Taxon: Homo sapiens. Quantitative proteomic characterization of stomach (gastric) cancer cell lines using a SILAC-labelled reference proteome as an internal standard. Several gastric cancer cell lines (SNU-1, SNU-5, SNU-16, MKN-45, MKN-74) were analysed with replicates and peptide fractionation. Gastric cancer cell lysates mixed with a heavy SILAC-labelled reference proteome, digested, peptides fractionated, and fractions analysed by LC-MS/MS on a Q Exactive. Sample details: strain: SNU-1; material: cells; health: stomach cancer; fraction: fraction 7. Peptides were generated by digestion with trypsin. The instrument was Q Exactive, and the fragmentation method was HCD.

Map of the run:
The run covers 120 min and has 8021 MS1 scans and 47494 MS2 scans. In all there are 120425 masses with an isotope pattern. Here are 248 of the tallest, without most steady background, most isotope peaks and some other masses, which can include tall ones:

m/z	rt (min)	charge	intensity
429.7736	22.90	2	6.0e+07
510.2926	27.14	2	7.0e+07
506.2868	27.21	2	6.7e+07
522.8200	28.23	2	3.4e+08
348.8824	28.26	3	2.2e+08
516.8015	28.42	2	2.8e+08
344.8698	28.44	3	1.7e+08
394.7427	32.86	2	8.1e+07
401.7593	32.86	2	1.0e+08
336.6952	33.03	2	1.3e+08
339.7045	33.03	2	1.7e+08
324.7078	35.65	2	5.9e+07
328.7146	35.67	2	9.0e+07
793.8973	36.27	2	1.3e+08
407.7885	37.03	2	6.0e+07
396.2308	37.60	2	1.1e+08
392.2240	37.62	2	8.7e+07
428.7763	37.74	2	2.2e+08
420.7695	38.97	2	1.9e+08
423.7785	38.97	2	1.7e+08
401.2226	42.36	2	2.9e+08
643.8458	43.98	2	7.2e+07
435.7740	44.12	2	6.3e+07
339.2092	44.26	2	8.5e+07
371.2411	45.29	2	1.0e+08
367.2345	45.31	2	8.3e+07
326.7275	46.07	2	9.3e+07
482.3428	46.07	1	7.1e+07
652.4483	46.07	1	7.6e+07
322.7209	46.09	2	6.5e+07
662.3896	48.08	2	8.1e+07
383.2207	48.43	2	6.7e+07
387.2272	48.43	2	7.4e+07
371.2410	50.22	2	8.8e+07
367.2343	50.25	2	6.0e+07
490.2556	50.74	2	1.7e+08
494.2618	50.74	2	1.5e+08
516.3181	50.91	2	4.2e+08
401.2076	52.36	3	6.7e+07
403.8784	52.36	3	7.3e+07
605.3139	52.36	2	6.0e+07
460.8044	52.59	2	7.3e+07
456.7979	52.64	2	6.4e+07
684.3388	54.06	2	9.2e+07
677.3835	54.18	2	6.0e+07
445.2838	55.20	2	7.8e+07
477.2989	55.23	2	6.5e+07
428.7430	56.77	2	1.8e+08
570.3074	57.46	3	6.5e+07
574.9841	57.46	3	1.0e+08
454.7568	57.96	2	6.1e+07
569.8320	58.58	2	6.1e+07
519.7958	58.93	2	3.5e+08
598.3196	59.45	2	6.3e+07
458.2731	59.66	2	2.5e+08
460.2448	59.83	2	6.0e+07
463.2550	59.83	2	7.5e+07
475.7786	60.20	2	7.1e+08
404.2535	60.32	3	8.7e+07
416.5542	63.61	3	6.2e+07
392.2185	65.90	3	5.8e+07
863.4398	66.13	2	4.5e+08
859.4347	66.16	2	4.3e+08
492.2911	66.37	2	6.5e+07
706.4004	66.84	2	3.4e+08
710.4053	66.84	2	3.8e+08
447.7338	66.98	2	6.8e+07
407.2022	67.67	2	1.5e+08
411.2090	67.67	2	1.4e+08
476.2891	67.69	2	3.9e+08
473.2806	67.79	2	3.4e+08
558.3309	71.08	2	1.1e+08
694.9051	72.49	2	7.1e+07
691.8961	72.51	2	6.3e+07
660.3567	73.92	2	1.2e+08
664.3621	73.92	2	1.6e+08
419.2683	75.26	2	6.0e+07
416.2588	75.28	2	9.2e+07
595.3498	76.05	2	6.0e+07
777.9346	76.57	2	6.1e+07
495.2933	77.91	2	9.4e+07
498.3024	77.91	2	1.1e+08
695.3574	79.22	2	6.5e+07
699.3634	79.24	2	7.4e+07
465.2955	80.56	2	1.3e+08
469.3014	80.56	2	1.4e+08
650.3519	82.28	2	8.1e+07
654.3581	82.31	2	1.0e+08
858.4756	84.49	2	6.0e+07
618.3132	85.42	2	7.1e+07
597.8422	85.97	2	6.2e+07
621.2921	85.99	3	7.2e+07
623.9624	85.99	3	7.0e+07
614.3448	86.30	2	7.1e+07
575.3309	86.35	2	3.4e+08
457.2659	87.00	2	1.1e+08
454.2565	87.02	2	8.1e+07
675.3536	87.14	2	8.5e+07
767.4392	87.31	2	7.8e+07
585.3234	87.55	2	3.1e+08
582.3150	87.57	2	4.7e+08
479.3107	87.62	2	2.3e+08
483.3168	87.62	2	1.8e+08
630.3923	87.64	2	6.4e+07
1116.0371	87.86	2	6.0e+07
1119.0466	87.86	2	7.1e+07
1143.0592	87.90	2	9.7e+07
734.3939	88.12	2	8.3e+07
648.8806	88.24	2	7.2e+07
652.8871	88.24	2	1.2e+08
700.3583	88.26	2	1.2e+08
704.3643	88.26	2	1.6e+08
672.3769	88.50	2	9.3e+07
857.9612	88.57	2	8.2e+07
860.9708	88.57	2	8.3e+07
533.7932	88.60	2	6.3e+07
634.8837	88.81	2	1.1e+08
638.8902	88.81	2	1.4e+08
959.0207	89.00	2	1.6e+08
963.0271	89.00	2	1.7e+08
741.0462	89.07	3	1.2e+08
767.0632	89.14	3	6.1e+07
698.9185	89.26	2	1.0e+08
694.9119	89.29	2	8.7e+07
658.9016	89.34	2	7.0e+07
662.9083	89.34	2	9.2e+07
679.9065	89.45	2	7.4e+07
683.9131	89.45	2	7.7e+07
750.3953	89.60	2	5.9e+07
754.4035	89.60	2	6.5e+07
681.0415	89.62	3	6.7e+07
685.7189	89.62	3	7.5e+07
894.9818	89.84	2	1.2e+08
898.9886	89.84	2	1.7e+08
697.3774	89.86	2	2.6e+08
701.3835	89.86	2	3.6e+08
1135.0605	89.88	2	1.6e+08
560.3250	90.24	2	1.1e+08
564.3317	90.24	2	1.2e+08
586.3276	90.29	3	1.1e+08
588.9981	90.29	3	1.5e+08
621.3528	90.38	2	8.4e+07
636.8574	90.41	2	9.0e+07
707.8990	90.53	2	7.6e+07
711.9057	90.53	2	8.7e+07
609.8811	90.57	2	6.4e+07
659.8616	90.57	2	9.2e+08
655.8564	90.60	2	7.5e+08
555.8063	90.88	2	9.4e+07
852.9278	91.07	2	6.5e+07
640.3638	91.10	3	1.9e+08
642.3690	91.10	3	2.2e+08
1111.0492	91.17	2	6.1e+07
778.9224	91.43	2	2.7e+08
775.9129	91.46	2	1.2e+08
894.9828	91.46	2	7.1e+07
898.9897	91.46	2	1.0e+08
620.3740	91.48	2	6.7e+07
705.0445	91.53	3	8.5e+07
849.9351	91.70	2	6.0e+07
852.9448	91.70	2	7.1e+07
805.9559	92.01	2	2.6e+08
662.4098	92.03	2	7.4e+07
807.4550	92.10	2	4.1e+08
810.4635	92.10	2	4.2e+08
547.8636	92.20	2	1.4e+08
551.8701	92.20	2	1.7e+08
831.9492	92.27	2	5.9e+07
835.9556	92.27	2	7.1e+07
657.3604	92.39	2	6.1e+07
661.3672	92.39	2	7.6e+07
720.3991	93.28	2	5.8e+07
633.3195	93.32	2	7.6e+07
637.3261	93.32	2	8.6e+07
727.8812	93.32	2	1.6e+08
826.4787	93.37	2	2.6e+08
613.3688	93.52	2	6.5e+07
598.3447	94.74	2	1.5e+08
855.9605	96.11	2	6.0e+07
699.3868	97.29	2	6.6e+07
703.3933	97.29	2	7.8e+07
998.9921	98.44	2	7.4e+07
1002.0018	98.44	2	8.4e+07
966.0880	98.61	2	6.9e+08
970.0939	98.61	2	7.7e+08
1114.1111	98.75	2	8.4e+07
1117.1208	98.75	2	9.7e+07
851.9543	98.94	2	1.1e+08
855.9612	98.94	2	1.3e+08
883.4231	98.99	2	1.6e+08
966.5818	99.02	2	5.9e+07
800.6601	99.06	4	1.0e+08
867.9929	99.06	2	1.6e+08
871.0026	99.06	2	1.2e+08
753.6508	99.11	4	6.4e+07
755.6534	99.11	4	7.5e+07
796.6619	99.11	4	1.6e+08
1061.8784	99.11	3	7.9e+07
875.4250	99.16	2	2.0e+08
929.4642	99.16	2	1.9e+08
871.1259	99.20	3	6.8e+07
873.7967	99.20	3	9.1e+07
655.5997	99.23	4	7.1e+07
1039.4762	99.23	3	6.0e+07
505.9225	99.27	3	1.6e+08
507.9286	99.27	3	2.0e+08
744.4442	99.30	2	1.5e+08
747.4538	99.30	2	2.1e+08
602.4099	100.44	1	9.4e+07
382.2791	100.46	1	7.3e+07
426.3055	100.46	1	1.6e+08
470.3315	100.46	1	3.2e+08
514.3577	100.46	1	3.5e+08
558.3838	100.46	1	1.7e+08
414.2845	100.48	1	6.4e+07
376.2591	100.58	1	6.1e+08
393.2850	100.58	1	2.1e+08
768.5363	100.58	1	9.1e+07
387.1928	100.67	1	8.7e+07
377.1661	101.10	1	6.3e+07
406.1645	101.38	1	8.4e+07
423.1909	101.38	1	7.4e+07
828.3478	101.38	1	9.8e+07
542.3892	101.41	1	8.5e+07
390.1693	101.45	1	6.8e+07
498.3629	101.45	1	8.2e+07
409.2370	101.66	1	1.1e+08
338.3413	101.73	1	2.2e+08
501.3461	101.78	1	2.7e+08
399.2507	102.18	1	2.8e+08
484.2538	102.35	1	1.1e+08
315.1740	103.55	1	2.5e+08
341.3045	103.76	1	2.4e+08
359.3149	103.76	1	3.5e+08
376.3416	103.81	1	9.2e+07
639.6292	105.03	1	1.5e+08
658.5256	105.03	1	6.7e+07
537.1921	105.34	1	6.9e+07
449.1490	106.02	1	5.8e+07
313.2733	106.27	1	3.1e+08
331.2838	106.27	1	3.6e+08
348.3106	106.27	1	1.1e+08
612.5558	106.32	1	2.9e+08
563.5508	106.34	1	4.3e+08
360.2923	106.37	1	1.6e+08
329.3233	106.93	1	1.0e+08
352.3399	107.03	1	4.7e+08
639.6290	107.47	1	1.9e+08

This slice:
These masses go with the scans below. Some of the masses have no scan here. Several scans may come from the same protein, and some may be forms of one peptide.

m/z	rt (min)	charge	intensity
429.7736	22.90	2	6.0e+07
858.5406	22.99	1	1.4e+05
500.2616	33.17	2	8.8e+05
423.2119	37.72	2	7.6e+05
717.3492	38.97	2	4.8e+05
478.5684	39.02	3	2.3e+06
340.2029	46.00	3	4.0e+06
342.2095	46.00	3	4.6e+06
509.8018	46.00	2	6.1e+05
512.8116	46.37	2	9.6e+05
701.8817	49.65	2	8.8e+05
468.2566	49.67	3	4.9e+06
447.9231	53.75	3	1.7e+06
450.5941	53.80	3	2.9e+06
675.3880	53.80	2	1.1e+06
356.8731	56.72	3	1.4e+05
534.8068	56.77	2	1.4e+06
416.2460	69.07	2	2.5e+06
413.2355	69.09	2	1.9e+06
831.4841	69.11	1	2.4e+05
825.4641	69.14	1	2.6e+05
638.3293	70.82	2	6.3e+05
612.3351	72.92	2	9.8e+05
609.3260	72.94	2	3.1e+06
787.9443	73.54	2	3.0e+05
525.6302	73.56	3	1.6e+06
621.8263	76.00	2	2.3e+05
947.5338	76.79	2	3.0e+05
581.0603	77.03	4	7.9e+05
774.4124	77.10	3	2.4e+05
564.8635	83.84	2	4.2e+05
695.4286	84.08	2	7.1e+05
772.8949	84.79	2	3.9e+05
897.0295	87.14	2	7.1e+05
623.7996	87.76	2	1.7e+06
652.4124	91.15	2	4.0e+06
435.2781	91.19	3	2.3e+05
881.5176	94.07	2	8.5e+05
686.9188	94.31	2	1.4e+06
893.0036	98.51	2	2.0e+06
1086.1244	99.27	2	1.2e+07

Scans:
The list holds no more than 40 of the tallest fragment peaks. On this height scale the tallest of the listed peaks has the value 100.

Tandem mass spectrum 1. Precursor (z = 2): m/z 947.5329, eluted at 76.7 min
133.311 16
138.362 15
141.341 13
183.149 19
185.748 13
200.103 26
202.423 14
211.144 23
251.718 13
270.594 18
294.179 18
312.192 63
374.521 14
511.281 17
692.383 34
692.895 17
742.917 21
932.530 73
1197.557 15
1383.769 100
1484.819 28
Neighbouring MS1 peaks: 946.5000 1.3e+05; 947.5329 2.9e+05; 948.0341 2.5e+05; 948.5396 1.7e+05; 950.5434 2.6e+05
Possible peptides:
1) AQPITPGPSIPGAPQPIPR (0.60)
Protein: Lysine-specific histone demethylase 1A (KDM1A, O60341), if the peptide is right
What each peak is:
  183.149 internal PI-CO
  200.103 b2
  211.144 internal PI
  294.179 internal PIT-H2O
  312.192 internal PIT
  511.281 b5
  692.383 y14++
  742.917 y15++
  932.530 y9
  1383.769 y14
  1484.819 y15

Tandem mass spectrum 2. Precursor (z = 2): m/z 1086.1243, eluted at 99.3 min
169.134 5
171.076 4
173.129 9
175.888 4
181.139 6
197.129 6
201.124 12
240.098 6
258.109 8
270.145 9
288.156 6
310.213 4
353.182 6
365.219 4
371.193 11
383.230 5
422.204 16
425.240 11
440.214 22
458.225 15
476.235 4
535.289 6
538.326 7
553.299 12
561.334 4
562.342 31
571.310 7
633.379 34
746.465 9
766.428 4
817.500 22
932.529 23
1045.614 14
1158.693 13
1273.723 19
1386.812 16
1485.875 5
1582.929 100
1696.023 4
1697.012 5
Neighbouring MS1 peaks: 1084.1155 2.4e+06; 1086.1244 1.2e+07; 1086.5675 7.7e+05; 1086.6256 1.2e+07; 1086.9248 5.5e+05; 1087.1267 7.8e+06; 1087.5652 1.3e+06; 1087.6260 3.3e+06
Possible peptides:
1) SISTSLPVLDLIDAIAPNAVR[Label:13C(6)] (0.99)
Protein: Plastin-1 (PLS1, Q14651)
What each peak is:
  169.134 internal PV-CO
  173.129 a2
  181.139 y1
  197.129 internal PV
  201.124 b2
  270.145 b3-H2O
  288.156 b3
  310.213 internal LPV
  371.193 b4-H2O
  425.240 internal PVLD
  458.225 b5-H2O
  476.235 b5
  538.326 internal PVLDL
  562.342 y5
  571.310 b6-H2O
  633.379 y6
  746.465 y7
  817.500 y8
  932.529 y9
  1045.614 y10
  1158.693 y11
  1273.723 y12
  1386.812 y13
  1485.875 y14
  1582.929 y15
  1696.023 y16

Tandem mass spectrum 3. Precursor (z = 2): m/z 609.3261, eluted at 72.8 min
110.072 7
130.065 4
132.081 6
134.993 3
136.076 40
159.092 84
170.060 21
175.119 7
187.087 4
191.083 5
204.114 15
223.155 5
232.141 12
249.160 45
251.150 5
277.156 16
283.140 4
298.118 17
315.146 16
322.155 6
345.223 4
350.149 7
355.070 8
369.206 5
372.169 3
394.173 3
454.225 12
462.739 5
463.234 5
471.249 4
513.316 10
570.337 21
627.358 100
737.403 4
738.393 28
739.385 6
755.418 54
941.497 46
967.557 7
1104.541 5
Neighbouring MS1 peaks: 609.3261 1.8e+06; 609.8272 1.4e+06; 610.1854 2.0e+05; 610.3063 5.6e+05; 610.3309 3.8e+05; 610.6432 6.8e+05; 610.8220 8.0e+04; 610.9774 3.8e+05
Possible peptides:
1) LYWQGGPALGR (0.99)
Protein: CD70 antigen (CD70, P32970)
What each peak is:
  136.076 imm(Y)
  159.092 imm(W)
  175.119 y1
  232.141 y2
  249.160 a2
  277.156 b2
  283.140 internal GGPA
  315.146 internal WQ
  322.155 internal YW-CO
  345.223 y3
  350.149 internal YW
  372.169 internal WQG
  462.739 y9-NH3++
  463.234 b3
  471.249 y9++
  513.316 y5
  570.337 y6
  627.358 y7
  738.393 y8-NH3
  755.418 y8
  941.497 y9

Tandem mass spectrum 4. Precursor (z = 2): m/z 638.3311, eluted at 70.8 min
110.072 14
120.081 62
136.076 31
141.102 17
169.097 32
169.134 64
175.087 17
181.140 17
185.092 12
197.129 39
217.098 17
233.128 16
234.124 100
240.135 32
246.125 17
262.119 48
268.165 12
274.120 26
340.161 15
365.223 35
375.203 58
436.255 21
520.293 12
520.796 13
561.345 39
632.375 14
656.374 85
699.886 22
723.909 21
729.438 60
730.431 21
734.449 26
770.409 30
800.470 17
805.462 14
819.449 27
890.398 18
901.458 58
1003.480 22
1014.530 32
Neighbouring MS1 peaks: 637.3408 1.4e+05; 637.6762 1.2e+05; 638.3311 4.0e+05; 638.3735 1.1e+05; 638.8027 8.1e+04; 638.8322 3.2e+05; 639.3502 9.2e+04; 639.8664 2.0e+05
Possible peptides:
1) NFLMNPQNGLK (0.90)
Protein: Ubiquitin-like domain-containing CTD phosphatase 1 (UBLCP1, Q8WVY7)
What each peak is:
  120.081 imm(F)
  234.124 a2
  262.119 b2
  340.161 internal NPQ
  375.203 b3
  656.374 y6
  770.409 y7
  901.458 y8

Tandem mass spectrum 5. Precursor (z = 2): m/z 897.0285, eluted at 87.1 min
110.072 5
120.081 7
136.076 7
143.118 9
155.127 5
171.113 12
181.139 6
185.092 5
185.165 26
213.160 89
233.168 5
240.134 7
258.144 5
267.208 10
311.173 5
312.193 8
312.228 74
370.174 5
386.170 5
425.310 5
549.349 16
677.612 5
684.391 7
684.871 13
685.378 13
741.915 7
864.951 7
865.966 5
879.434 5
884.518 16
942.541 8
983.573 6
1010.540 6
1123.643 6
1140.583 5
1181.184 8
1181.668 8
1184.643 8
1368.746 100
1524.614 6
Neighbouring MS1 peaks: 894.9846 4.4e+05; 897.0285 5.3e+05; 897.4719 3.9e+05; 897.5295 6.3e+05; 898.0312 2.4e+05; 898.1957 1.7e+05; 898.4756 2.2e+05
Possible peptides:
1) VLVIPSSNVSITTSTIR[Label:13C(6)] (0.99)
Protein: Protein FAM8A1 (FAM8A1, Q9UBU6)
What each peak is:
  181.139 y1
  185.092 internal PS
  185.165 a2
  213.160 b2
  312.228 b3
  425.310 b4
  684.391 y6
  684.871 y13++
  685.378 y13++ iso1
  884.518 y8
  983.573 y9
  1184.643 y11
  1368.746 y13

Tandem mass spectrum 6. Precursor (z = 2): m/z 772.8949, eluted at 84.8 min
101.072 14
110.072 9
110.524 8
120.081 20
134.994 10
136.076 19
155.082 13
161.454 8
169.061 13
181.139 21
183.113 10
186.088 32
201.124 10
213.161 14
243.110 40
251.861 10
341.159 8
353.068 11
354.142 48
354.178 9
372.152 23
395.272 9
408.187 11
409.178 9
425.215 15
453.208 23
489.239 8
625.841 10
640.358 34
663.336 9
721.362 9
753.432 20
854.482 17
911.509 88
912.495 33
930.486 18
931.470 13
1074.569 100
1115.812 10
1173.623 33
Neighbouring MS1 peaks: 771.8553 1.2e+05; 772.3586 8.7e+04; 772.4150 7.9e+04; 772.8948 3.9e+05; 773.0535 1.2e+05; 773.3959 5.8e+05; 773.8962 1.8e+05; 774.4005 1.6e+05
Possible peptides:
1) EGGQVYGTLGGMLTR[Label:13C(6)] (0.99)
Protein: Proteasome subunit beta type-9 (PSMB9, P28065)
What each peak is:
  101.072 imm(Q)
  136.076 imm(Y)
  169.061 b2-H2O
  181.139 y1
  186.088 internal GQ
  243.110 internal GGQ
  354.142 b4-H2O
  372.152 b4
  395.272 y3
  453.208 b5-H2O
  640.358 y6
  753.432 y7
  854.482 y8
  911.509 y9
  1074.569 y10
  1173.623 y11

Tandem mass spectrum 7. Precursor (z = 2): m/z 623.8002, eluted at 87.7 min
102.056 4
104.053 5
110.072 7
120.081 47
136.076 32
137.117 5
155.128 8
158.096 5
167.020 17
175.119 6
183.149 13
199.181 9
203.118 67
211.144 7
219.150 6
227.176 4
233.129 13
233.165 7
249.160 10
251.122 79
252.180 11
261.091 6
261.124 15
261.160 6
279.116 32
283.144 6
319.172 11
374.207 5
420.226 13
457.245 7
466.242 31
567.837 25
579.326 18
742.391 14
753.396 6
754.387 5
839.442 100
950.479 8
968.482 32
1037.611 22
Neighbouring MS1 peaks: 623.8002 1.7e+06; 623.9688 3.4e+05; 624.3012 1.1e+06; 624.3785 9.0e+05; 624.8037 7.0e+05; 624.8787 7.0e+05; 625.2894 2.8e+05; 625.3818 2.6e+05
Possible peptides:
1) FMEPYIFGSR (0.99)
Protein: Small ribosomal subunit protein uS2m (MRPS2, Q9Y399)
What each peak is:
  102.056 imm(E)
  104.053 imm(M)
  120.081 imm(F)
  136.076 imm(Y)
  175.119 y1
  233.129 internal PY-CO
  233.165 internal IF-CO
  251.122 a2
  261.091 internal ME
  261.124 internal PY
  261.160 internal IF
  279.116 b2
  319.172 y3
  374.207 internal PYI
  420.226 y7++
  466.242 y4
  579.326 y5
  742.391 y6
  839.442 y7
  950.479 y8-H2O
  968.482 y8

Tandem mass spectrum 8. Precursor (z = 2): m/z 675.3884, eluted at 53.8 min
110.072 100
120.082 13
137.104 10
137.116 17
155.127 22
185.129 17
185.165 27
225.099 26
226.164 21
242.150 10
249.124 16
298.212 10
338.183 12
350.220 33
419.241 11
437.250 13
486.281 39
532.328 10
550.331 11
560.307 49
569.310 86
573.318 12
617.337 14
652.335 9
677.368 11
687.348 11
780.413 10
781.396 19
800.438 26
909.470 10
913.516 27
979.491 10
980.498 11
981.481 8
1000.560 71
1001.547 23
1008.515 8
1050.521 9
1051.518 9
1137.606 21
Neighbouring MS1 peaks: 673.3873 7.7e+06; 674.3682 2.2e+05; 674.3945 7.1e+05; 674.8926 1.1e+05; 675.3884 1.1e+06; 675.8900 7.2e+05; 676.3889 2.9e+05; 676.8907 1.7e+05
Possible peptides:
1) VIHSILNSPYAK[Label:13C(6)15N(2)] (0.99)
Protein: Tubulin gamma-2 chain (TUBG2, Q9NRH3) (or a close relative)
What each peak is:
  110.072 imm(H)
  137.116 y1-H2O
  155.127 y1
  185.165 a2
  225.099 internal HS
  226.164 y2
  338.183 internal IHS
  350.220 b3
  419.241 b4-H2O
  437.250 b4
  486.281 y4
  532.328 b5-H2O
  550.331 b5
  560.307 y10-H2O++
  569.310 y10++
  573.318 y5
  617.337 y11-NH3++
  687.348 y6
  800.438 y7
  913.516 y8
  1000.560 y9
  1137.606 y10

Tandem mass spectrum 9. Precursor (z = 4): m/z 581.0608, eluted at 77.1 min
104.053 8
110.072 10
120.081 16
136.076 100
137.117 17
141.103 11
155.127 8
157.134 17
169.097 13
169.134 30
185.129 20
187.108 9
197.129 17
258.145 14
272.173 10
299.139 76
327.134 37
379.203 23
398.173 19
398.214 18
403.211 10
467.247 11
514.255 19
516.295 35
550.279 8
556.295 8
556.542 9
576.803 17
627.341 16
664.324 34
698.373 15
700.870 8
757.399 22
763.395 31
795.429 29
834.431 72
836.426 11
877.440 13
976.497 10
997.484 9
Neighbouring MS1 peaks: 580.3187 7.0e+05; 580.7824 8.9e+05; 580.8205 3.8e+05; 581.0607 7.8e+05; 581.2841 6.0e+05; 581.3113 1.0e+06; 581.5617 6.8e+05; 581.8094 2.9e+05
Possible peptides:
1) VPVNWSHVNK[Label:13C(6)15N(2)]PPYPALGGNMK[Label:13C(6)15N(2)] (0.90)
Protein: Plastin-1 (PLS1, Q14651)
What each peak is:
  104.053 imm(M)
  110.072 imm(H)
  136.076 imm(Y)
  137.117 y1-H2O
  155.127 y1
  169.134 a2
  197.129 b2
  398.214 y8++
  514.255 y5
  556.295 y20++++
  556.542 y20++++ iso1
  576.803 y11++
  627.341 y6
  698.373 y7
  795.429 y8

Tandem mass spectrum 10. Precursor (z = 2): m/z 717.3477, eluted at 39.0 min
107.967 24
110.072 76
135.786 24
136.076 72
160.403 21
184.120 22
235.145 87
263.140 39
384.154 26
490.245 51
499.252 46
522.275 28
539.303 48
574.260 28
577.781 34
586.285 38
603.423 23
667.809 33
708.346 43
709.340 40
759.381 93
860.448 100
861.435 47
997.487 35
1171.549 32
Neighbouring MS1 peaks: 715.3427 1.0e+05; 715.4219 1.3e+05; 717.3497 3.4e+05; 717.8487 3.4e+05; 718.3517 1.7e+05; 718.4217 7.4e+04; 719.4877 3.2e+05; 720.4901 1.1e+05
Possible peptides:
1) VYSSHTGYPGGFR[Label:13C(6)] (0.99)
Protein: Large ribosomal subunit protein uL13m (MRPL13, Q9BYD1)
What each peak is:
  110.072 imm(H)
  136.076 imm(Y)
  235.145 a2
  263.140 b2
  490.245 y9-H2O++
  499.252 y9++
  522.275 y5-NH3
  539.303 y5
  574.260 b5
  577.781 y11-NH3++
  586.285 y11++
  667.809 y12++
  708.346 precursor-H2O++
  759.381 y7
  860.448 y8
  997.487 y9
  1171.549 y11

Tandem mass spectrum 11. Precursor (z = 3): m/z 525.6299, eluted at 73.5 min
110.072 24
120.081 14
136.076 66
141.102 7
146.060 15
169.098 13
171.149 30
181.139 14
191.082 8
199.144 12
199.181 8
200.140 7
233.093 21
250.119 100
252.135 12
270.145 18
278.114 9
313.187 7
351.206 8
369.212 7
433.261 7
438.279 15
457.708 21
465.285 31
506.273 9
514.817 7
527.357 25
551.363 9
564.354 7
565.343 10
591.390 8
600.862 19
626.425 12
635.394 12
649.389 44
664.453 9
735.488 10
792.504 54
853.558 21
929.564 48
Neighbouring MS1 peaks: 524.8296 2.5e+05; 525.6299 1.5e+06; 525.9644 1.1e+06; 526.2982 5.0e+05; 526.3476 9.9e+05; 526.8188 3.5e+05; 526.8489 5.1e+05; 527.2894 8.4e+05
Possible peptides:
1) NYPATVHGALLSGLR[Label:13C(6)] (0.99)
Protein: Lysine-specific histone demethylase 1A (KDM1A, O60341)
What each peak is:
  110.072 imm(H)
  136.076 imm(Y)
  141.102 internal PA-CO
  169.098 internal PA
  181.139 y1
  250.119 a2
  252.135 internal PAT-H2O
  270.145 internal PAT
  278.114 b2
  369.212 internal PATV
  433.261 y13+++
  438.279 y4
  465.285 y9++
  506.273 internal PATVH
  514.817 y10++
  551.363 y5
  565.343 y11++
  600.862 y12++
  649.389 y13++
  664.453 y6
  735.488 y7
  792.504 y8
  929.564 y9

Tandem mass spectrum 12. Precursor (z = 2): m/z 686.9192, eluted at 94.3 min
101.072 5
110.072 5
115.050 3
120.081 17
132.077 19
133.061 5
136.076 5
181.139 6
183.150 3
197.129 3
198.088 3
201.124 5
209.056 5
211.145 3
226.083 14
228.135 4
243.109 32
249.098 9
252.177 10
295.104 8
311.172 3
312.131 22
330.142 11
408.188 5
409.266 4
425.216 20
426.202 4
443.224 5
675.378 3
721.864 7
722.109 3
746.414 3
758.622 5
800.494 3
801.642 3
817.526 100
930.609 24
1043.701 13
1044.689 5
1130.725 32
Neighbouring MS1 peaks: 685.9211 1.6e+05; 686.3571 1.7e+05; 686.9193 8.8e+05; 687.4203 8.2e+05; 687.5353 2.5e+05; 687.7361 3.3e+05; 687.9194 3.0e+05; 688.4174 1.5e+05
Possible peptides:
1) NQSLIPLLLEAR[Label:13C(6)] (0.99)
Protein: Ankyrin repeat domain-containing protein 22 (ANKRD22, Q5VYY1)
What each peak is:
  101.072 imm(Q)
  181.139 y1
  183.150 internal IP-CO
  201.124 internal SL
  211.145 internal IP
  226.083 b2-NH3
  243.109 b2
  252.177 y2
  312.131 b3-H2O
  330.142 b3
  409.266 y7++
  425.216 b4-H2O
  426.202 b4-NH3
  443.224 b4
  800.494 y7-NH3
  817.526 y7
  930.609 y8
  1043.701 y9
  1130.725 y10

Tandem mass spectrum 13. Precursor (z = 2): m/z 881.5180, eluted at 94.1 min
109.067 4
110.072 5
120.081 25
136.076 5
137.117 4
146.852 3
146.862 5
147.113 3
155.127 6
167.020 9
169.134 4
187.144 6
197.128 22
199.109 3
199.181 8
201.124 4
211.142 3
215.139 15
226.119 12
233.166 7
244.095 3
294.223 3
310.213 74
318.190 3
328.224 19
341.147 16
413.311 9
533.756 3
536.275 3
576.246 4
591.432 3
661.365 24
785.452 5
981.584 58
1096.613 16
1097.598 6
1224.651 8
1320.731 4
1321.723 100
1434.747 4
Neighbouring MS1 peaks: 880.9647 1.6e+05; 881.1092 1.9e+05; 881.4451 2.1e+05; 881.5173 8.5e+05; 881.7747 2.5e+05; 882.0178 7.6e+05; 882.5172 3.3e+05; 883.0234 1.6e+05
Possible peptides:
1) ITIIPQDPVLFSGSLR[Label:13C(6)] (0.99)
Protein: Multidrug resistance-associated protein 1 (ABCC1, P33527)
What each peak is:
  120.081 imm(F)
  187.144 a2
  197.128 b2-H2O
  201.124 internal SL
  211.142 internal IP
  215.139 b2
  226.119 internal PQ
  244.095 internal QD
  294.223 y2
  310.213 b3-H2O
  328.224 b3
  341.147 internal PQD
  661.365 y12++
  981.584 y9
  1096.613 y10
  1321.723 y12

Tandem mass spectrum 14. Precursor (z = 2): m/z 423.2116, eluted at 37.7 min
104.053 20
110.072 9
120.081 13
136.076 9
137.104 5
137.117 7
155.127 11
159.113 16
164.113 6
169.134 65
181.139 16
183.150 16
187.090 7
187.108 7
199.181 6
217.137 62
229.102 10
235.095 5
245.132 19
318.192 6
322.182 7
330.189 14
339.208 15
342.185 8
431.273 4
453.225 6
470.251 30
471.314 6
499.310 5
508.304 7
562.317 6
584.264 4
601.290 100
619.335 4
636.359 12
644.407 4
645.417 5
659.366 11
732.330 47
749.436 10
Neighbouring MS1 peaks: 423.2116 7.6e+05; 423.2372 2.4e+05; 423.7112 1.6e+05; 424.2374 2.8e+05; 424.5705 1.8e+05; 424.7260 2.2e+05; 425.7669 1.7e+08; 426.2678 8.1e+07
Possible peptides:
1) IMMMGTR[Label:13C(6)] (0.99)
Protein: Ubiquitin-like domain-containing CTD phosphatase 1 (UBLCP1, Q8WVY7)
What each peak is:
  104.053 imm(M)
  164.113 y1-NH3
  181.139 y1
  217.137 a2
  245.132 b2
  322.182 y3-NH3
  339.208 y3
  453.225 y4-NH3
  470.251 y4
  584.264 y5-NH3
  601.290 y5
  732.330 y6

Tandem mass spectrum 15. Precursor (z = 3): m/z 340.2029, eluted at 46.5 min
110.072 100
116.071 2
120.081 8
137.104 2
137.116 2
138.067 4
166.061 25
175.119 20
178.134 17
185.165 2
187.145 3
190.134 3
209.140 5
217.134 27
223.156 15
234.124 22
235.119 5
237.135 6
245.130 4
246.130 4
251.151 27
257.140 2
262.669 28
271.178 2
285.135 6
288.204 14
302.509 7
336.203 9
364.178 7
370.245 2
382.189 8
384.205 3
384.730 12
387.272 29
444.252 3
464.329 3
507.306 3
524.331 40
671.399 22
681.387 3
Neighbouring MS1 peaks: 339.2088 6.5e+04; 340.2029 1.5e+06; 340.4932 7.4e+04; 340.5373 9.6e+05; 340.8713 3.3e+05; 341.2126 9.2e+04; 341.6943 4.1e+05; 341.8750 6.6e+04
Possible peptides:
1) LHPFHVIR (0.99)
Protein: Ribosomal protein uL16-like (RPL10L, Q96L21) (or a close relative)
What each peak is:
  110.072 imm(H)
  120.081 imm(F)
  175.119 y1
  209.140 internal HV-CO
  217.134 internal PF-CO
  223.156 a2
  235.119 internal HP
  237.135 internal HV
  245.130 internal PF
  251.151 b2
  257.140 internal FH-CO
  262.669 y4++
  271.178 y2-NH3
  285.135 internal FH
  288.204 y2
  302.509 y7+++
  336.203 y5++
  370.245 y3-NH3
  382.189 internal HPF
  384.205 internal FHV
  384.730 y6++
  387.272 y3
  507.306 y4-NH3
  524.331 y4
  671.399 y5

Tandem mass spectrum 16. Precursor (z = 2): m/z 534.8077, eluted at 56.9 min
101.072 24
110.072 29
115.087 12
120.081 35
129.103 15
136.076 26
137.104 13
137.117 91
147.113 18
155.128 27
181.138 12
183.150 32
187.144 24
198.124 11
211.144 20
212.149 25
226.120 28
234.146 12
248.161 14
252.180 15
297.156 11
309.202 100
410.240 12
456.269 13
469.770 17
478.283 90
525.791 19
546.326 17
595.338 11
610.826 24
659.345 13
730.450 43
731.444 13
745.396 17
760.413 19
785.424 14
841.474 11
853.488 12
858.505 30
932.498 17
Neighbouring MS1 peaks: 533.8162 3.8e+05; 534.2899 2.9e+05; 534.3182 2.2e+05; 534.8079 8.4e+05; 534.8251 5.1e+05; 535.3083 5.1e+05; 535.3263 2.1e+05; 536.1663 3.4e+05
Possible peptides:
1) K[Label:13C(6)15N(2)]FESLFPGK[Label:13C(6)15N(2)] (0.99)
Protein: Protein flightless-1 homolog (FLII, Q13045)
What each peak is:
  120.081 imm(F)
  137.117 y1-H2O
  155.128 y1
  212.149 y2
  309.202 y3
  456.269 y4
  595.338 b5-H2O
  760.413 b6
  785.424 y7
  932.498 y8

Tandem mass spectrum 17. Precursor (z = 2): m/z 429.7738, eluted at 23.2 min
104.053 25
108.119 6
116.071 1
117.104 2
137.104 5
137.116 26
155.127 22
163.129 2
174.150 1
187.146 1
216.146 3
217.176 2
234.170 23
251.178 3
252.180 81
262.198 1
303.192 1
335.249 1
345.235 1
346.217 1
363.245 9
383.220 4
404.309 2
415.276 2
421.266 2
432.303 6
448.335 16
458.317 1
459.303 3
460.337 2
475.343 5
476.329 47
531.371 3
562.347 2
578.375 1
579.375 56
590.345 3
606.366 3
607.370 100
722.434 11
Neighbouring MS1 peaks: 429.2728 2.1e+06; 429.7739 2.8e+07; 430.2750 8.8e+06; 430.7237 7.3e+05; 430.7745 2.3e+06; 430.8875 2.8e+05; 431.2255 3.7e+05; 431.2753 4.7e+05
Possible peptides:
1) K[Label:13C(6)15N(2)]YIPPPK[Label:13C(6)15N(2)] (0.70)
Protein: Beta/gamma crystallin domain-containing protein 2 (CRYBG2, Q8N1P7), if the peptide is right
What each peak is:
  137.116 y1-H2O
  155.127 y1
  234.170 y2-H2O
  252.180 y2
  421.266 precursor-NH3++
  579.375 a5
  590.345 b5-NH3
  607.370 b5
  722.434 y6

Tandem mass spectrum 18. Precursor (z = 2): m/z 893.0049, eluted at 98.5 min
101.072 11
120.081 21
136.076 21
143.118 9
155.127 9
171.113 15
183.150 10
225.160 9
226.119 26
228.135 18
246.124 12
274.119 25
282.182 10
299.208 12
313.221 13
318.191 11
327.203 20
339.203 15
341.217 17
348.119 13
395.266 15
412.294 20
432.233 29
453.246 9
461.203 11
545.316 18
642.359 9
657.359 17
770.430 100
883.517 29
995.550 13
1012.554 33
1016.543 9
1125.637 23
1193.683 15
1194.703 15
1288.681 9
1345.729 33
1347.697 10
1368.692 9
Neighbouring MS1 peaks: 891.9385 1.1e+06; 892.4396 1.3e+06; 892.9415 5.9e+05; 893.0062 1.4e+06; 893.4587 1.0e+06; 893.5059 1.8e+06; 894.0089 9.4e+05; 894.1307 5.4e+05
Possible peptides:
1) VGLGLGYLELPQINYK[Label:13C(6)15N(2)] (0.99)
Protein: Protein flightless-1 homolog (FLII, Q13045)
What each peak is:
  101.072 imm(Q)
  136.076 imm(Y)
  143.118 internal GL-CO
  155.127 y1
  171.113 internal GL
  226.119 internal PQ
  228.135 internal IN
  299.208 a4
  318.191 y2
  327.203 b4
  339.203 internal LPQ
  341.217 internal GLGL
  432.233 y3
  453.246 internal PQIN
  545.316 y4
  642.359 b7-H2O
  770.430 y6
  883.517 y7
  1012.554 y8
  1125.637 y9
  1345.729 y11

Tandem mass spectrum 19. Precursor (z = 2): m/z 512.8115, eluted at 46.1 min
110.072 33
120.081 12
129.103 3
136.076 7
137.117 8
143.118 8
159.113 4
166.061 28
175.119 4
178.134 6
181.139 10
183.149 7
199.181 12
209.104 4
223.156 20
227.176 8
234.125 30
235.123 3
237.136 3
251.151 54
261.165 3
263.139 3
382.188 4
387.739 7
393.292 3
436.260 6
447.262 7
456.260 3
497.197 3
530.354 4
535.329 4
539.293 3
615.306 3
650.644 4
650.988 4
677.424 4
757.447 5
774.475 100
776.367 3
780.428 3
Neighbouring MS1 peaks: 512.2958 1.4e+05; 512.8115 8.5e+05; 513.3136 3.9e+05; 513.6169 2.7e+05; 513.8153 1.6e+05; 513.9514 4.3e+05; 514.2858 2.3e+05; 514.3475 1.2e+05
Compared with scan 15, the neutral mass is about 6.02 Da heavier. Recurring here: scan 15's b2. Moved by the same mass, divided by the ion's charge: that scan's y1 to 181.139, y3 to 393.292, y4 to 530.354, y5 to 677.424, y6++ to 387.739.
Possible peptides:
1) LHPFHVIR[Label:13C(6)] (0.99)
Protein: Ribosomal protein uL16-like (RPL10L, Q96L21) (or a close relative)
What each peak is:
  110.072 imm(H)
  120.081 imm(F)
  181.139 y1
  223.156 a2
  237.136 internal HV
  251.151 b2
  382.188 internal HPF
  387.739 y6++
  393.292 y3
  530.354 y4
  677.424 y5
  757.447 y6-NH3
  774.475 y6

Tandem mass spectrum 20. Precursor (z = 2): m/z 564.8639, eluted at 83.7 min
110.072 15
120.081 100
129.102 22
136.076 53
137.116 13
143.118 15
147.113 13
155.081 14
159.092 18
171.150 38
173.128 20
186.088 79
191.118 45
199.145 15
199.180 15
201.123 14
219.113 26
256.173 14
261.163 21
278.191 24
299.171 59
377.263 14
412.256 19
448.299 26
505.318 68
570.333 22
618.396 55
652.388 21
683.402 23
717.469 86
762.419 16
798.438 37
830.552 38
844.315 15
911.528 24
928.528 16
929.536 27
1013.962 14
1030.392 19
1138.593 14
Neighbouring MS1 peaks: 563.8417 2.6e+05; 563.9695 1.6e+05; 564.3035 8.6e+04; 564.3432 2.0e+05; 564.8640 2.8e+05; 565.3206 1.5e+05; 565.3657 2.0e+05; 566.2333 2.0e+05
Possible peptides:
1) ANLIVLGAVPR[Label:13C(6)] (0.99)
Protein: Armadillo repeat-containing protein 8 (ARMC8, Q8IUR7)
What each peak is:
  186.088 b2
  261.163 y2-NH3
  278.191 y2
  299.171 b3
  377.263 y3
  412.256 b4
  448.299 y4
  505.318 y5
  618.396 y6
  717.469 y7
  830.552 y8

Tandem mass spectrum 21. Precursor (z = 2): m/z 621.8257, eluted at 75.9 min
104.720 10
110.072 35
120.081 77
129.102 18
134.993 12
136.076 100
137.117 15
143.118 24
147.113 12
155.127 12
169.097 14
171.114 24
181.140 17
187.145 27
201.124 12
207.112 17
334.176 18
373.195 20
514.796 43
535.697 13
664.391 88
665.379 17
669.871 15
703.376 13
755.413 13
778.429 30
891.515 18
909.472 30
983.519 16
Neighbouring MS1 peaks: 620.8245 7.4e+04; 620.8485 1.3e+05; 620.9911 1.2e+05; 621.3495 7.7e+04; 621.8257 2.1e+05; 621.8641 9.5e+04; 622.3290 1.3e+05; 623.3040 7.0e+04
Possible peptides:
1) VAYMNPIAMAR[Label:13C(6)] (0.99)
Protein: Protein FAM133A (FAM133A, Q8N9E0) (or a close relative)
What each peak is:
  136.076 imm(Y)
  143.118 a2
  171.114 b2
  181.140 y1
  334.176 b3
  664.391 y6
  778.429 y7
  909.472 y8

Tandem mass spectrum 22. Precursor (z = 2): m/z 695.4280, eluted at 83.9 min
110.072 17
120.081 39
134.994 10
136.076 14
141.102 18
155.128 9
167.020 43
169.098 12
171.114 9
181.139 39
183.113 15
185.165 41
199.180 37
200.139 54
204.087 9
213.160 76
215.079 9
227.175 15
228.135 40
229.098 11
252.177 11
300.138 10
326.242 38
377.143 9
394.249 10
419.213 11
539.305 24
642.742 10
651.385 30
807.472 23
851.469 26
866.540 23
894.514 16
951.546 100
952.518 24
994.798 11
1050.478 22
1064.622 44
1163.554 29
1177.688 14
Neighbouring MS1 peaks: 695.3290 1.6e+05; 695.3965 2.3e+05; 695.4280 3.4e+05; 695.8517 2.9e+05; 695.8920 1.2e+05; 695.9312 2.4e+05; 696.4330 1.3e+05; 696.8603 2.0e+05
Possible peptides:
1) VIIIGSGVSGLAAAR[Label:13C(6)] (0.99)
Protein: Lysine-specific histone demethylase 1A (KDM1A, O60341)
What each peak is:
  171.114 internal IG
  181.139 y1
  185.165 a2
  199.180 internal II-CO
  213.160 b2
  227.175 internal II
  252.177 y2
  326.242 b3
  394.249 y4
  651.385 y7
  807.472 y9
  894.514 y10
  951.546 y11
  1064.622 y12
  1177.688 y13

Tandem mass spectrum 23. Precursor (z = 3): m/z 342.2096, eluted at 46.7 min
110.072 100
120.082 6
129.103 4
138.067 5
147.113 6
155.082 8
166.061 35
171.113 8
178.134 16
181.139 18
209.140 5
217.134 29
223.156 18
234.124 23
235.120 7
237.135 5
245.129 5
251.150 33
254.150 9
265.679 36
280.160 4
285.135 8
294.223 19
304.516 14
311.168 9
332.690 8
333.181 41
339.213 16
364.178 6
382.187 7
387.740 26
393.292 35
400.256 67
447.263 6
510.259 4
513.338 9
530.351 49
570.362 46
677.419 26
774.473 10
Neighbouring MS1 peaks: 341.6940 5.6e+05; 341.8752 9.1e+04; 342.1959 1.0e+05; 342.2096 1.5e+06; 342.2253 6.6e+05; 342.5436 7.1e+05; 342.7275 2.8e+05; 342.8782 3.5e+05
Same neutral mass as scan 19, at another charge. Shared peaks include scan 19's b2, y1, y3, y4, y5, y6 and y6++.
Possible peptides:
1) LHPFHVIR[Label:13C(6)] (0.99)
Protein: Ribosomal protein uL16-like (RPL10L, Q96L21) (or a close relative)
What each peak is:
  110.072 imm(H)
  120.082 imm(F)
  181.139 y1
  209.140 internal HV-CO
  217.134 internal PF-CO
  223.156 a2
  235.120 internal HP
  237.135 internal HV
  245.129 internal PF
  251.150 b2
  265.679 y4++
  285.135 internal FH
  294.223 y2
  304.516 y7+++
  339.213 y5++
  382.187 internal HPF
  387.740 y6++
  393.292 y3
  530.351 y4
  677.419 y5
  774.473 y6

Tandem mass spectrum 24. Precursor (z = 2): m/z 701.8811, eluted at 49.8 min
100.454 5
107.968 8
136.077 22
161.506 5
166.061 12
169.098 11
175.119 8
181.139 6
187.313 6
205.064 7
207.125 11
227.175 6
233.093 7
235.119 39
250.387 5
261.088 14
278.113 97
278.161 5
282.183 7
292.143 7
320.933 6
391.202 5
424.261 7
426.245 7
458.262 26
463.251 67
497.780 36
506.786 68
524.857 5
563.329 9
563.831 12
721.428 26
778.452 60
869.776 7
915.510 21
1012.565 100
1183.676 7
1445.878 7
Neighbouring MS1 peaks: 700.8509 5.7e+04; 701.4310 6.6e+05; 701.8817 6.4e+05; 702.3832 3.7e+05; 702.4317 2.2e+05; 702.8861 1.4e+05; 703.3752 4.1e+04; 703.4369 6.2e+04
Possible peptides:
1) YNIPHGPVVGSTR[Label:13C(6)] (0.99)
Protein: Emerin (EMD, P50402)
What each peak is:
  136.077 imm(Y)
  181.139 y1
  207.125 internal PH-CO
  235.119 internal PH
  261.088 b2-NH3
  278.113 b2
  282.183 y2
  292.143 internal PHG
  391.202 b3
  426.245 y4
  458.262 y9++
  497.780 y10-H2O++
  506.786 y10++
  563.329 y11++
  563.831 y11++ iso1
  721.428 y7
  778.452 y8
  915.510 y9
  1012.565 y10

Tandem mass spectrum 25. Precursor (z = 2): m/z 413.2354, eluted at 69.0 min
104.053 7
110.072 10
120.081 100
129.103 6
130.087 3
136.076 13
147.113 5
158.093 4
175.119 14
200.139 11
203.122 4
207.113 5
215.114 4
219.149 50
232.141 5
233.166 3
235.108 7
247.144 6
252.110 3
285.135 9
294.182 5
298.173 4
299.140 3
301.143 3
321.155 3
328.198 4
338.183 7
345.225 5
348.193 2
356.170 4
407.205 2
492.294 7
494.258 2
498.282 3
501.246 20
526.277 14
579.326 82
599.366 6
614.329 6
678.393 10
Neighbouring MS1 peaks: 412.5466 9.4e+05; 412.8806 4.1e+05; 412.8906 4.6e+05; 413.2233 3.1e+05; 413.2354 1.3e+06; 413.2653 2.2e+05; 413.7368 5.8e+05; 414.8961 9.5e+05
Possible peptides:
1) FVSFLGR (0.99)
Protein: Importin subunit alpha-1 (KPNA2, P52292)
What each peak is:
  120.081 imm(F)
  158.093 y1-NH3
  175.119 y1
  207.113 internal SF-CO
  215.114 y2-NH3
  219.149 a2
  232.141 y2
  235.108 internal SF
  247.144 b2
  328.198 y3-NH3
  345.225 y3
  348.193 internal SFL
  492.294 y4
  579.326 y5
  678.393 y6

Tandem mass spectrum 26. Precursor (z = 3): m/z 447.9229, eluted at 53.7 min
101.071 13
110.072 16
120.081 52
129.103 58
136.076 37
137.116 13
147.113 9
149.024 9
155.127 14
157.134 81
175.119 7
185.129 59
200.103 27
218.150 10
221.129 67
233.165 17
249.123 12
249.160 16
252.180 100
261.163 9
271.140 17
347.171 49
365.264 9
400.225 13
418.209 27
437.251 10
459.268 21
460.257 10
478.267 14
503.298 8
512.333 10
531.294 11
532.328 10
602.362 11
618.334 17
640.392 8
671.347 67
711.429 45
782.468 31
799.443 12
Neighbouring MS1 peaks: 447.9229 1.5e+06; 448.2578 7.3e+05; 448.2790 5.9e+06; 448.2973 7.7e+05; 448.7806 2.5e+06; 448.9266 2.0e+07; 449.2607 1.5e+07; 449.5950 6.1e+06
Relative to scan 8, the neutral mass is about 8.02 Da lighter. Recurring here: scan 8's b4. Shifted by that mass: that scan's y1 to 147.113, y2 to 218.150, y4 to 478.267.
Possible peptides:
1) VIHSILNSPYAK (0.90)
Protein: Tubulin gamma-2 chain (TUBG2, Q9NRH3) (or a close relative)
What each peak is:
  110.072 imm(H)
  129.103 y1-H2O
  136.076 imm(Y)
  147.113 y1
  218.150 y2
  437.251 b4
  460.257 y4-H2O
  478.267 y4
  532.328 b5-H2O

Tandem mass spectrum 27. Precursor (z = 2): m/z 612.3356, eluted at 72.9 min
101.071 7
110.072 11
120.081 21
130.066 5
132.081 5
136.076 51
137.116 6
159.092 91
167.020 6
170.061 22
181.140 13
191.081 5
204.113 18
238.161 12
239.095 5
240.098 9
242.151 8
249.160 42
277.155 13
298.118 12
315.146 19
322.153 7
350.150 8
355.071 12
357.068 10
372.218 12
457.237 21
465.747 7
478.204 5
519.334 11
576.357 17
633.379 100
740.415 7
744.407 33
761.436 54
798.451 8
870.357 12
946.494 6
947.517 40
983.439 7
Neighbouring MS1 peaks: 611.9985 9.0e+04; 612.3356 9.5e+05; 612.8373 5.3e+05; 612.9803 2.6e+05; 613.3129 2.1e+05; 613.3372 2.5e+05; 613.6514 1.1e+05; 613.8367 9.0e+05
Compared with scan 3, the neutral mass is about 6.02 Da heavier. Recurring here: that scan's b2. Moved by the same mass: that scan's y1 to 181.140, y2 to 238.161, y5 to 519.334, y6 to 576.357, y7 to 633.379.
Possible peptides:
1) LYWQGGPALGR[Label:13C(6)] (0.99)
Protein: CD70 antigen (CD70, P32970)
What each peak is:
  101.071 imm(Q)
  136.076 imm(Y)
  159.092 imm(W)
  181.140 y1
  238.161 y2
  242.151 internal ALG
  249.160 a2
  277.155 b2
  315.146 internal WQ
  350.150 internal YW
  465.747 y9-NH3++
  519.334 y5
  576.357 y6
  633.379 y7
  744.407 y8-NH3
  761.436 y8
  947.517 y9

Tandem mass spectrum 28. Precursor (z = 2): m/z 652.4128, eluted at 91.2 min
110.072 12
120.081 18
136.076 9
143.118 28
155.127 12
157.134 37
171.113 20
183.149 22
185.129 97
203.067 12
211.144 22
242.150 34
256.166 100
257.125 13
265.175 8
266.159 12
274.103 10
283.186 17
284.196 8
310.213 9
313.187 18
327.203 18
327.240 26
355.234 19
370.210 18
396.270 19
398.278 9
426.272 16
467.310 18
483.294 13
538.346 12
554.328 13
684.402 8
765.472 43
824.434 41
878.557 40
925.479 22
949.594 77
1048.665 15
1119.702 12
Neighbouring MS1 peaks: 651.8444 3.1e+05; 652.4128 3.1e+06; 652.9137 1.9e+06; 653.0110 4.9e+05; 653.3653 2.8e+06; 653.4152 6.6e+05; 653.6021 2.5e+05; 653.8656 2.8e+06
Possible peptides:
1) LAAVALINAAIQK[Label:13C(6)15N(2)] (0.99)
Protein: Ras GTPase-activating-like protein IQGAP1 (IQGAP1, P46940)
What each peak is:
  143.118 internal AV-CO
  155.127 y1
  157.134 a2
  171.113 internal AV
  185.129 b2
  242.150 internal IQ
  256.166 b3
  257.125 internal NAA
  265.175 y2-H2O
  266.159 y2-NH3
  283.186 y2
  284.196 internal VAL
  313.187 internal AIQ
  327.240 a4
  355.234 b4
  370.210 internal INAA
  396.270 y3
  398.278 a5
  426.272 b5
  467.310 y4
  538.346 y5
  765.472 y7
  878.557 y8
  949.594 y9
  1048.665 y10
  1119.702 y11

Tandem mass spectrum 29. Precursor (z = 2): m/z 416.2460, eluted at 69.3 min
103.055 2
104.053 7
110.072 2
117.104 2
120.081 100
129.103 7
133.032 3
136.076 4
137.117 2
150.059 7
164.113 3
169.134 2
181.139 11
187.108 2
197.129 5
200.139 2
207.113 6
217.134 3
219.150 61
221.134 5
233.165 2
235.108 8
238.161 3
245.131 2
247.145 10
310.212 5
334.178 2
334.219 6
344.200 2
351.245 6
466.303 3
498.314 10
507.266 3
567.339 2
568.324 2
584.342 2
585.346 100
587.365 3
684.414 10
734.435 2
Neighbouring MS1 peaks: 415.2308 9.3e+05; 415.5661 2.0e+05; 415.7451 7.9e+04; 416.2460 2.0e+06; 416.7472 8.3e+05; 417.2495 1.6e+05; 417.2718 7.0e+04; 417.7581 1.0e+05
Relative to scan 25, this peptide measures about 6.02 Da heavier. The peaks in common include that scan's b2. Shifted by that mass: scan 25's y1 to 181.139, y2 to 238.161, y3 to 351.245, y4 to 498.314, y5 to 585.346.
Possible peptides:
1) FVSFLGR[Label:13C(6)] (0.99)
Protein: Importin subunit alpha-1 (KPNA2, P52292)
What each peak is:
  120.081 imm(F)
  164.113 y1-NH3
  181.139 y1
  187.108 internal VS
  207.113 internal SF-CO
  219.150 a2
  221.134 y2-NH3
  235.108 internal SF
  238.161 y2
  247.145 b2
  334.178 b3
  334.219 y3-NH3
  351.245 y3
  498.314 y4
  567.339 y5-H2O
  568.324 y5-NH3
  585.346 y5
  684.414 y6

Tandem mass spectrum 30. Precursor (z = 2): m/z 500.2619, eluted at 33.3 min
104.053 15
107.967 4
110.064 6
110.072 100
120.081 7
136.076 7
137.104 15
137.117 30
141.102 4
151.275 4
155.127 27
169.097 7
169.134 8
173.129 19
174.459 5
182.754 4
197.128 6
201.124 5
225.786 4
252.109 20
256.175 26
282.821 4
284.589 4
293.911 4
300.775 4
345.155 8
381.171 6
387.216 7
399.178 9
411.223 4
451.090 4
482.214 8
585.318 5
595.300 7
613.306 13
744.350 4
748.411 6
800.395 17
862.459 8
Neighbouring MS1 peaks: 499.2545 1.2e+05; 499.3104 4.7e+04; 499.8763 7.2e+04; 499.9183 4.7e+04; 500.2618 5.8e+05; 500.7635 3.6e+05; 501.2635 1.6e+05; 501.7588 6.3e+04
Possible peptides:
1) HNFTIMTK[Label:13C(6)15N(2)] (0.99)
Protein: Calcium-binding protein 39 (CAB39, Q9Y376)
What each peak is:
  104.053 imm(M)
  110.072 imm(H)
  120.081 imm(F)
  137.117 y1-H2O
  155.127 y1
  252.109 b2
  256.175 y2
  381.171 b3-H2O
  387.216 y3
  399.178 b3
  482.214 b4-H2O
  585.318 a5
  595.300 b5-H2O
  613.306 b5
  744.350 b6
  748.411 y6
  862.459 y7

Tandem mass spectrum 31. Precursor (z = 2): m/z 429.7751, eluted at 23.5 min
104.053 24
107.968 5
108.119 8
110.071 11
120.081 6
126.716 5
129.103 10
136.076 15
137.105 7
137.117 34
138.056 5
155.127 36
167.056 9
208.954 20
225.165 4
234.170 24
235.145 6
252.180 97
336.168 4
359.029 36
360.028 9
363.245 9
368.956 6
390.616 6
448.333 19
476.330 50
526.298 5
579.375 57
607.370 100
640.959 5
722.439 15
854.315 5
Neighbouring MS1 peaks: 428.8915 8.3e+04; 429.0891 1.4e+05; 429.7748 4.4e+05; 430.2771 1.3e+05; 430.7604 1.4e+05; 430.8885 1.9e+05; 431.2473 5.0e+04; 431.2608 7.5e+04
Possible peptides:
1) K[Label:13C(6)15N(2)]YIPPPK[Label:13C(6)15N(2)] (0.90)
Protein: Beta/gamma crystallin domain-containing protein 2 (CRYBG2, Q8N1P7)
What each peak is:
  136.076 imm(Y)
  137.117 y1-H2O
  155.127 y1
  234.170 y2-H2O
  252.180 y2
  579.375 a5
  607.370 b5
  722.439 y6

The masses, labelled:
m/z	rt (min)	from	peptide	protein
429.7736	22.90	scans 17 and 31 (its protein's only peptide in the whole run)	K[Label:13C(6)15N(2)]YIPPPK[Label:13C(6)15N(2)]	CRYBG2 (rests on one peptide)
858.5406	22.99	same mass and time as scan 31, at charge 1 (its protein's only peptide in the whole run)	K[Label:13C(6)15N(2)]YIPPPK[Label:13C(6)15N(2)]	CRYBG2 (rests on one peptide)
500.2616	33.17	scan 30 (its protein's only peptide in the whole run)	HNFTIMTK[Label:13C(6)15N(2)]	CAB39 (rests on one peptide)
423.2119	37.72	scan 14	IMMMGTR[Label:13C(6)]	UBLCP1
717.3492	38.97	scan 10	VYSSHTGYPGGFR[Label:13C(6)]	MRPL13
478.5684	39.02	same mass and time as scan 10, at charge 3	VYSSHTGYPGGFR[Label:13C(6)]	MRPL13
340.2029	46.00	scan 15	LHPFHVIR	RPL10L (or a close relative)
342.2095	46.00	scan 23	LHPFHVIR[Label:13C(6)]	RPL10L (or a close relative)
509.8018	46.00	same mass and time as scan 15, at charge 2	LHPFHVIR	RPL10L (or a close relative)
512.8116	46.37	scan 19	LHPFHVIR[Label:13C(6)]	RPL10L (or a close relative)
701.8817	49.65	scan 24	YNIPHGPVVGSTR[Label:13C(6)]	EMD
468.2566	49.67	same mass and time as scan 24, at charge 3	YNIPHGPVVGSTR[Label:13C(6)]	EMD
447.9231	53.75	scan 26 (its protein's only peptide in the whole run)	VIHSILNSPYAK	TUBG2 (or a close relative) (rests on one peptide)
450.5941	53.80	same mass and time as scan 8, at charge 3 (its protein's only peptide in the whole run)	VIHSILNSPYAK[Label:13C(6)15N(2)]	TUBG2 (or a close relative) (rests on one peptide)
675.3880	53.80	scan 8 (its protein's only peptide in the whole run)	VIHSILNSPYAK[Label:13C(6)15N(2)]	TUBG2 (or a close relative) (rests on one peptide)
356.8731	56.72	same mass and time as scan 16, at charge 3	K[Label:13C(6)15N(2)]FESLFPGK[Label:13C(6)15N(2)]	FLII
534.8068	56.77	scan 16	K[Label:13C(6)15N(2)]FESLFPGK[Label:13C(6)15N(2)]	FLII
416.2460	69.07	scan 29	FVSFLGR[Label:13C(6)]	KPNA2
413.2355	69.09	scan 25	FVSFLGR	KPNA2
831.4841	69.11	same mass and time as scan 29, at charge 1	FVSFLGR[Label:13C(6)]	KPNA2
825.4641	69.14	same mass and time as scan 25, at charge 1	FVSFLGR	KPNA2
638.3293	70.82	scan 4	NFLMNPQNGLK	UBLCP1
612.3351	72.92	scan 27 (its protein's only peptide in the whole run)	LYWQGGPALGR[Label:13C(6)]	CD70 (rests on one peptide)
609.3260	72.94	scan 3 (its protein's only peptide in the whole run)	LYWQGGPALGR	CD70 (rests on one peptide)
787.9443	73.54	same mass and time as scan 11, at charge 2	NYPATVHGALLSGLR[Label:13C(6)]	KDM1A
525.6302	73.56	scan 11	NYPATVHGALLSGLR[Label:13C(6)]	KDM1A
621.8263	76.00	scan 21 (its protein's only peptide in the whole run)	VAYMNPIAMAR[Label:13C(6)]	FAM133A (or a close relative) (rests on one peptide)
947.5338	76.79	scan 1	AQPITPGPSIPGAPQPIPR (uncertain)	KDM1A, if the peptide is right
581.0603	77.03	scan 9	VPVNWSHVNK[Label:13C(6)15N(2)]PPYPALGGNMK[Label:13C(6)15N(2)]	PLS1
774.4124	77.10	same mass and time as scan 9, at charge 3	VPVNWSHVNK[Label:13C(6)15N(2)]PPYPALGGNMK[Label:13C(6)15N(2)]	PLS1
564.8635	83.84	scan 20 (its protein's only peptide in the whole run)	ANLIVLGAVPR[Label:13C(6)]	ARMC8 (rests on one peptide)
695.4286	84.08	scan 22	VIIIGSGVSGLAAAR[Label:13C(6)]	KDM1A
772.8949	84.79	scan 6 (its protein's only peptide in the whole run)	EGGQVYGTLGGMLTR[Label:13C(6)]	PSMB9 (rests on one peptide)
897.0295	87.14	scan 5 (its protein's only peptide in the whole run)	VLVIPSSNVSITTSTIR[Label:13C(6)]	FAM8A1 (rests on one peptide)
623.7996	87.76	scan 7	FMEPYIFGSR	MRPS2
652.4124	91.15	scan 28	LAAVALINAAIQK[Label:13C(6)15N(2)]	IQGAP1
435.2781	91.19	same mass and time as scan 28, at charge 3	LAAVALINAAIQK[Label:13C(6)15N(2)]	IQGAP1
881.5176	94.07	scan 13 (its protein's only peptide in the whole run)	ITIIPQDPVLFSGSLR[Label:13C(6)]	ABCC1 (rests on one peptide)
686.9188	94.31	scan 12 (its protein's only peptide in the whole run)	NQSLIPLLLEAR[Label:13C(6)]	ANKRD22 (rests on one peptide)
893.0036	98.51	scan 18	VGLGLGYLELPQINYK[Label:13C(6)15N(2)]	FLII
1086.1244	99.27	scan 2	SISTSLPVLDLIDAIAPNAVR[Label:13C(6)]	PLS1

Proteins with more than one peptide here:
- Scans 2 and 9: 2 peptides of Plastin-1 (PLS1, Q14651). These scans cover residues 436-456 and 546-566 of its 629 residues.
- Scans 4 and 14: 2 peptides of Ubiquitin-like domain-containing CTD phosphatase 1 (UBLCP1, Q8WVY7). These scans cover residues 72-78 and 257-267 of its 318 residues.
- Scans 11 and 22: 2 peptides of Lysine-specific histone demethylase 1A (KDM1A, O60341). These scans cover residues 281-295 and 806-820 of its 852 residues. Scan 1 may belong here too.
- Scans 16 and 18: 2 peptides of Protein flightless-1 homolog (FLII, Q13045). These scans cover residues 731-746 and 1007-1015 of its 1269 residues.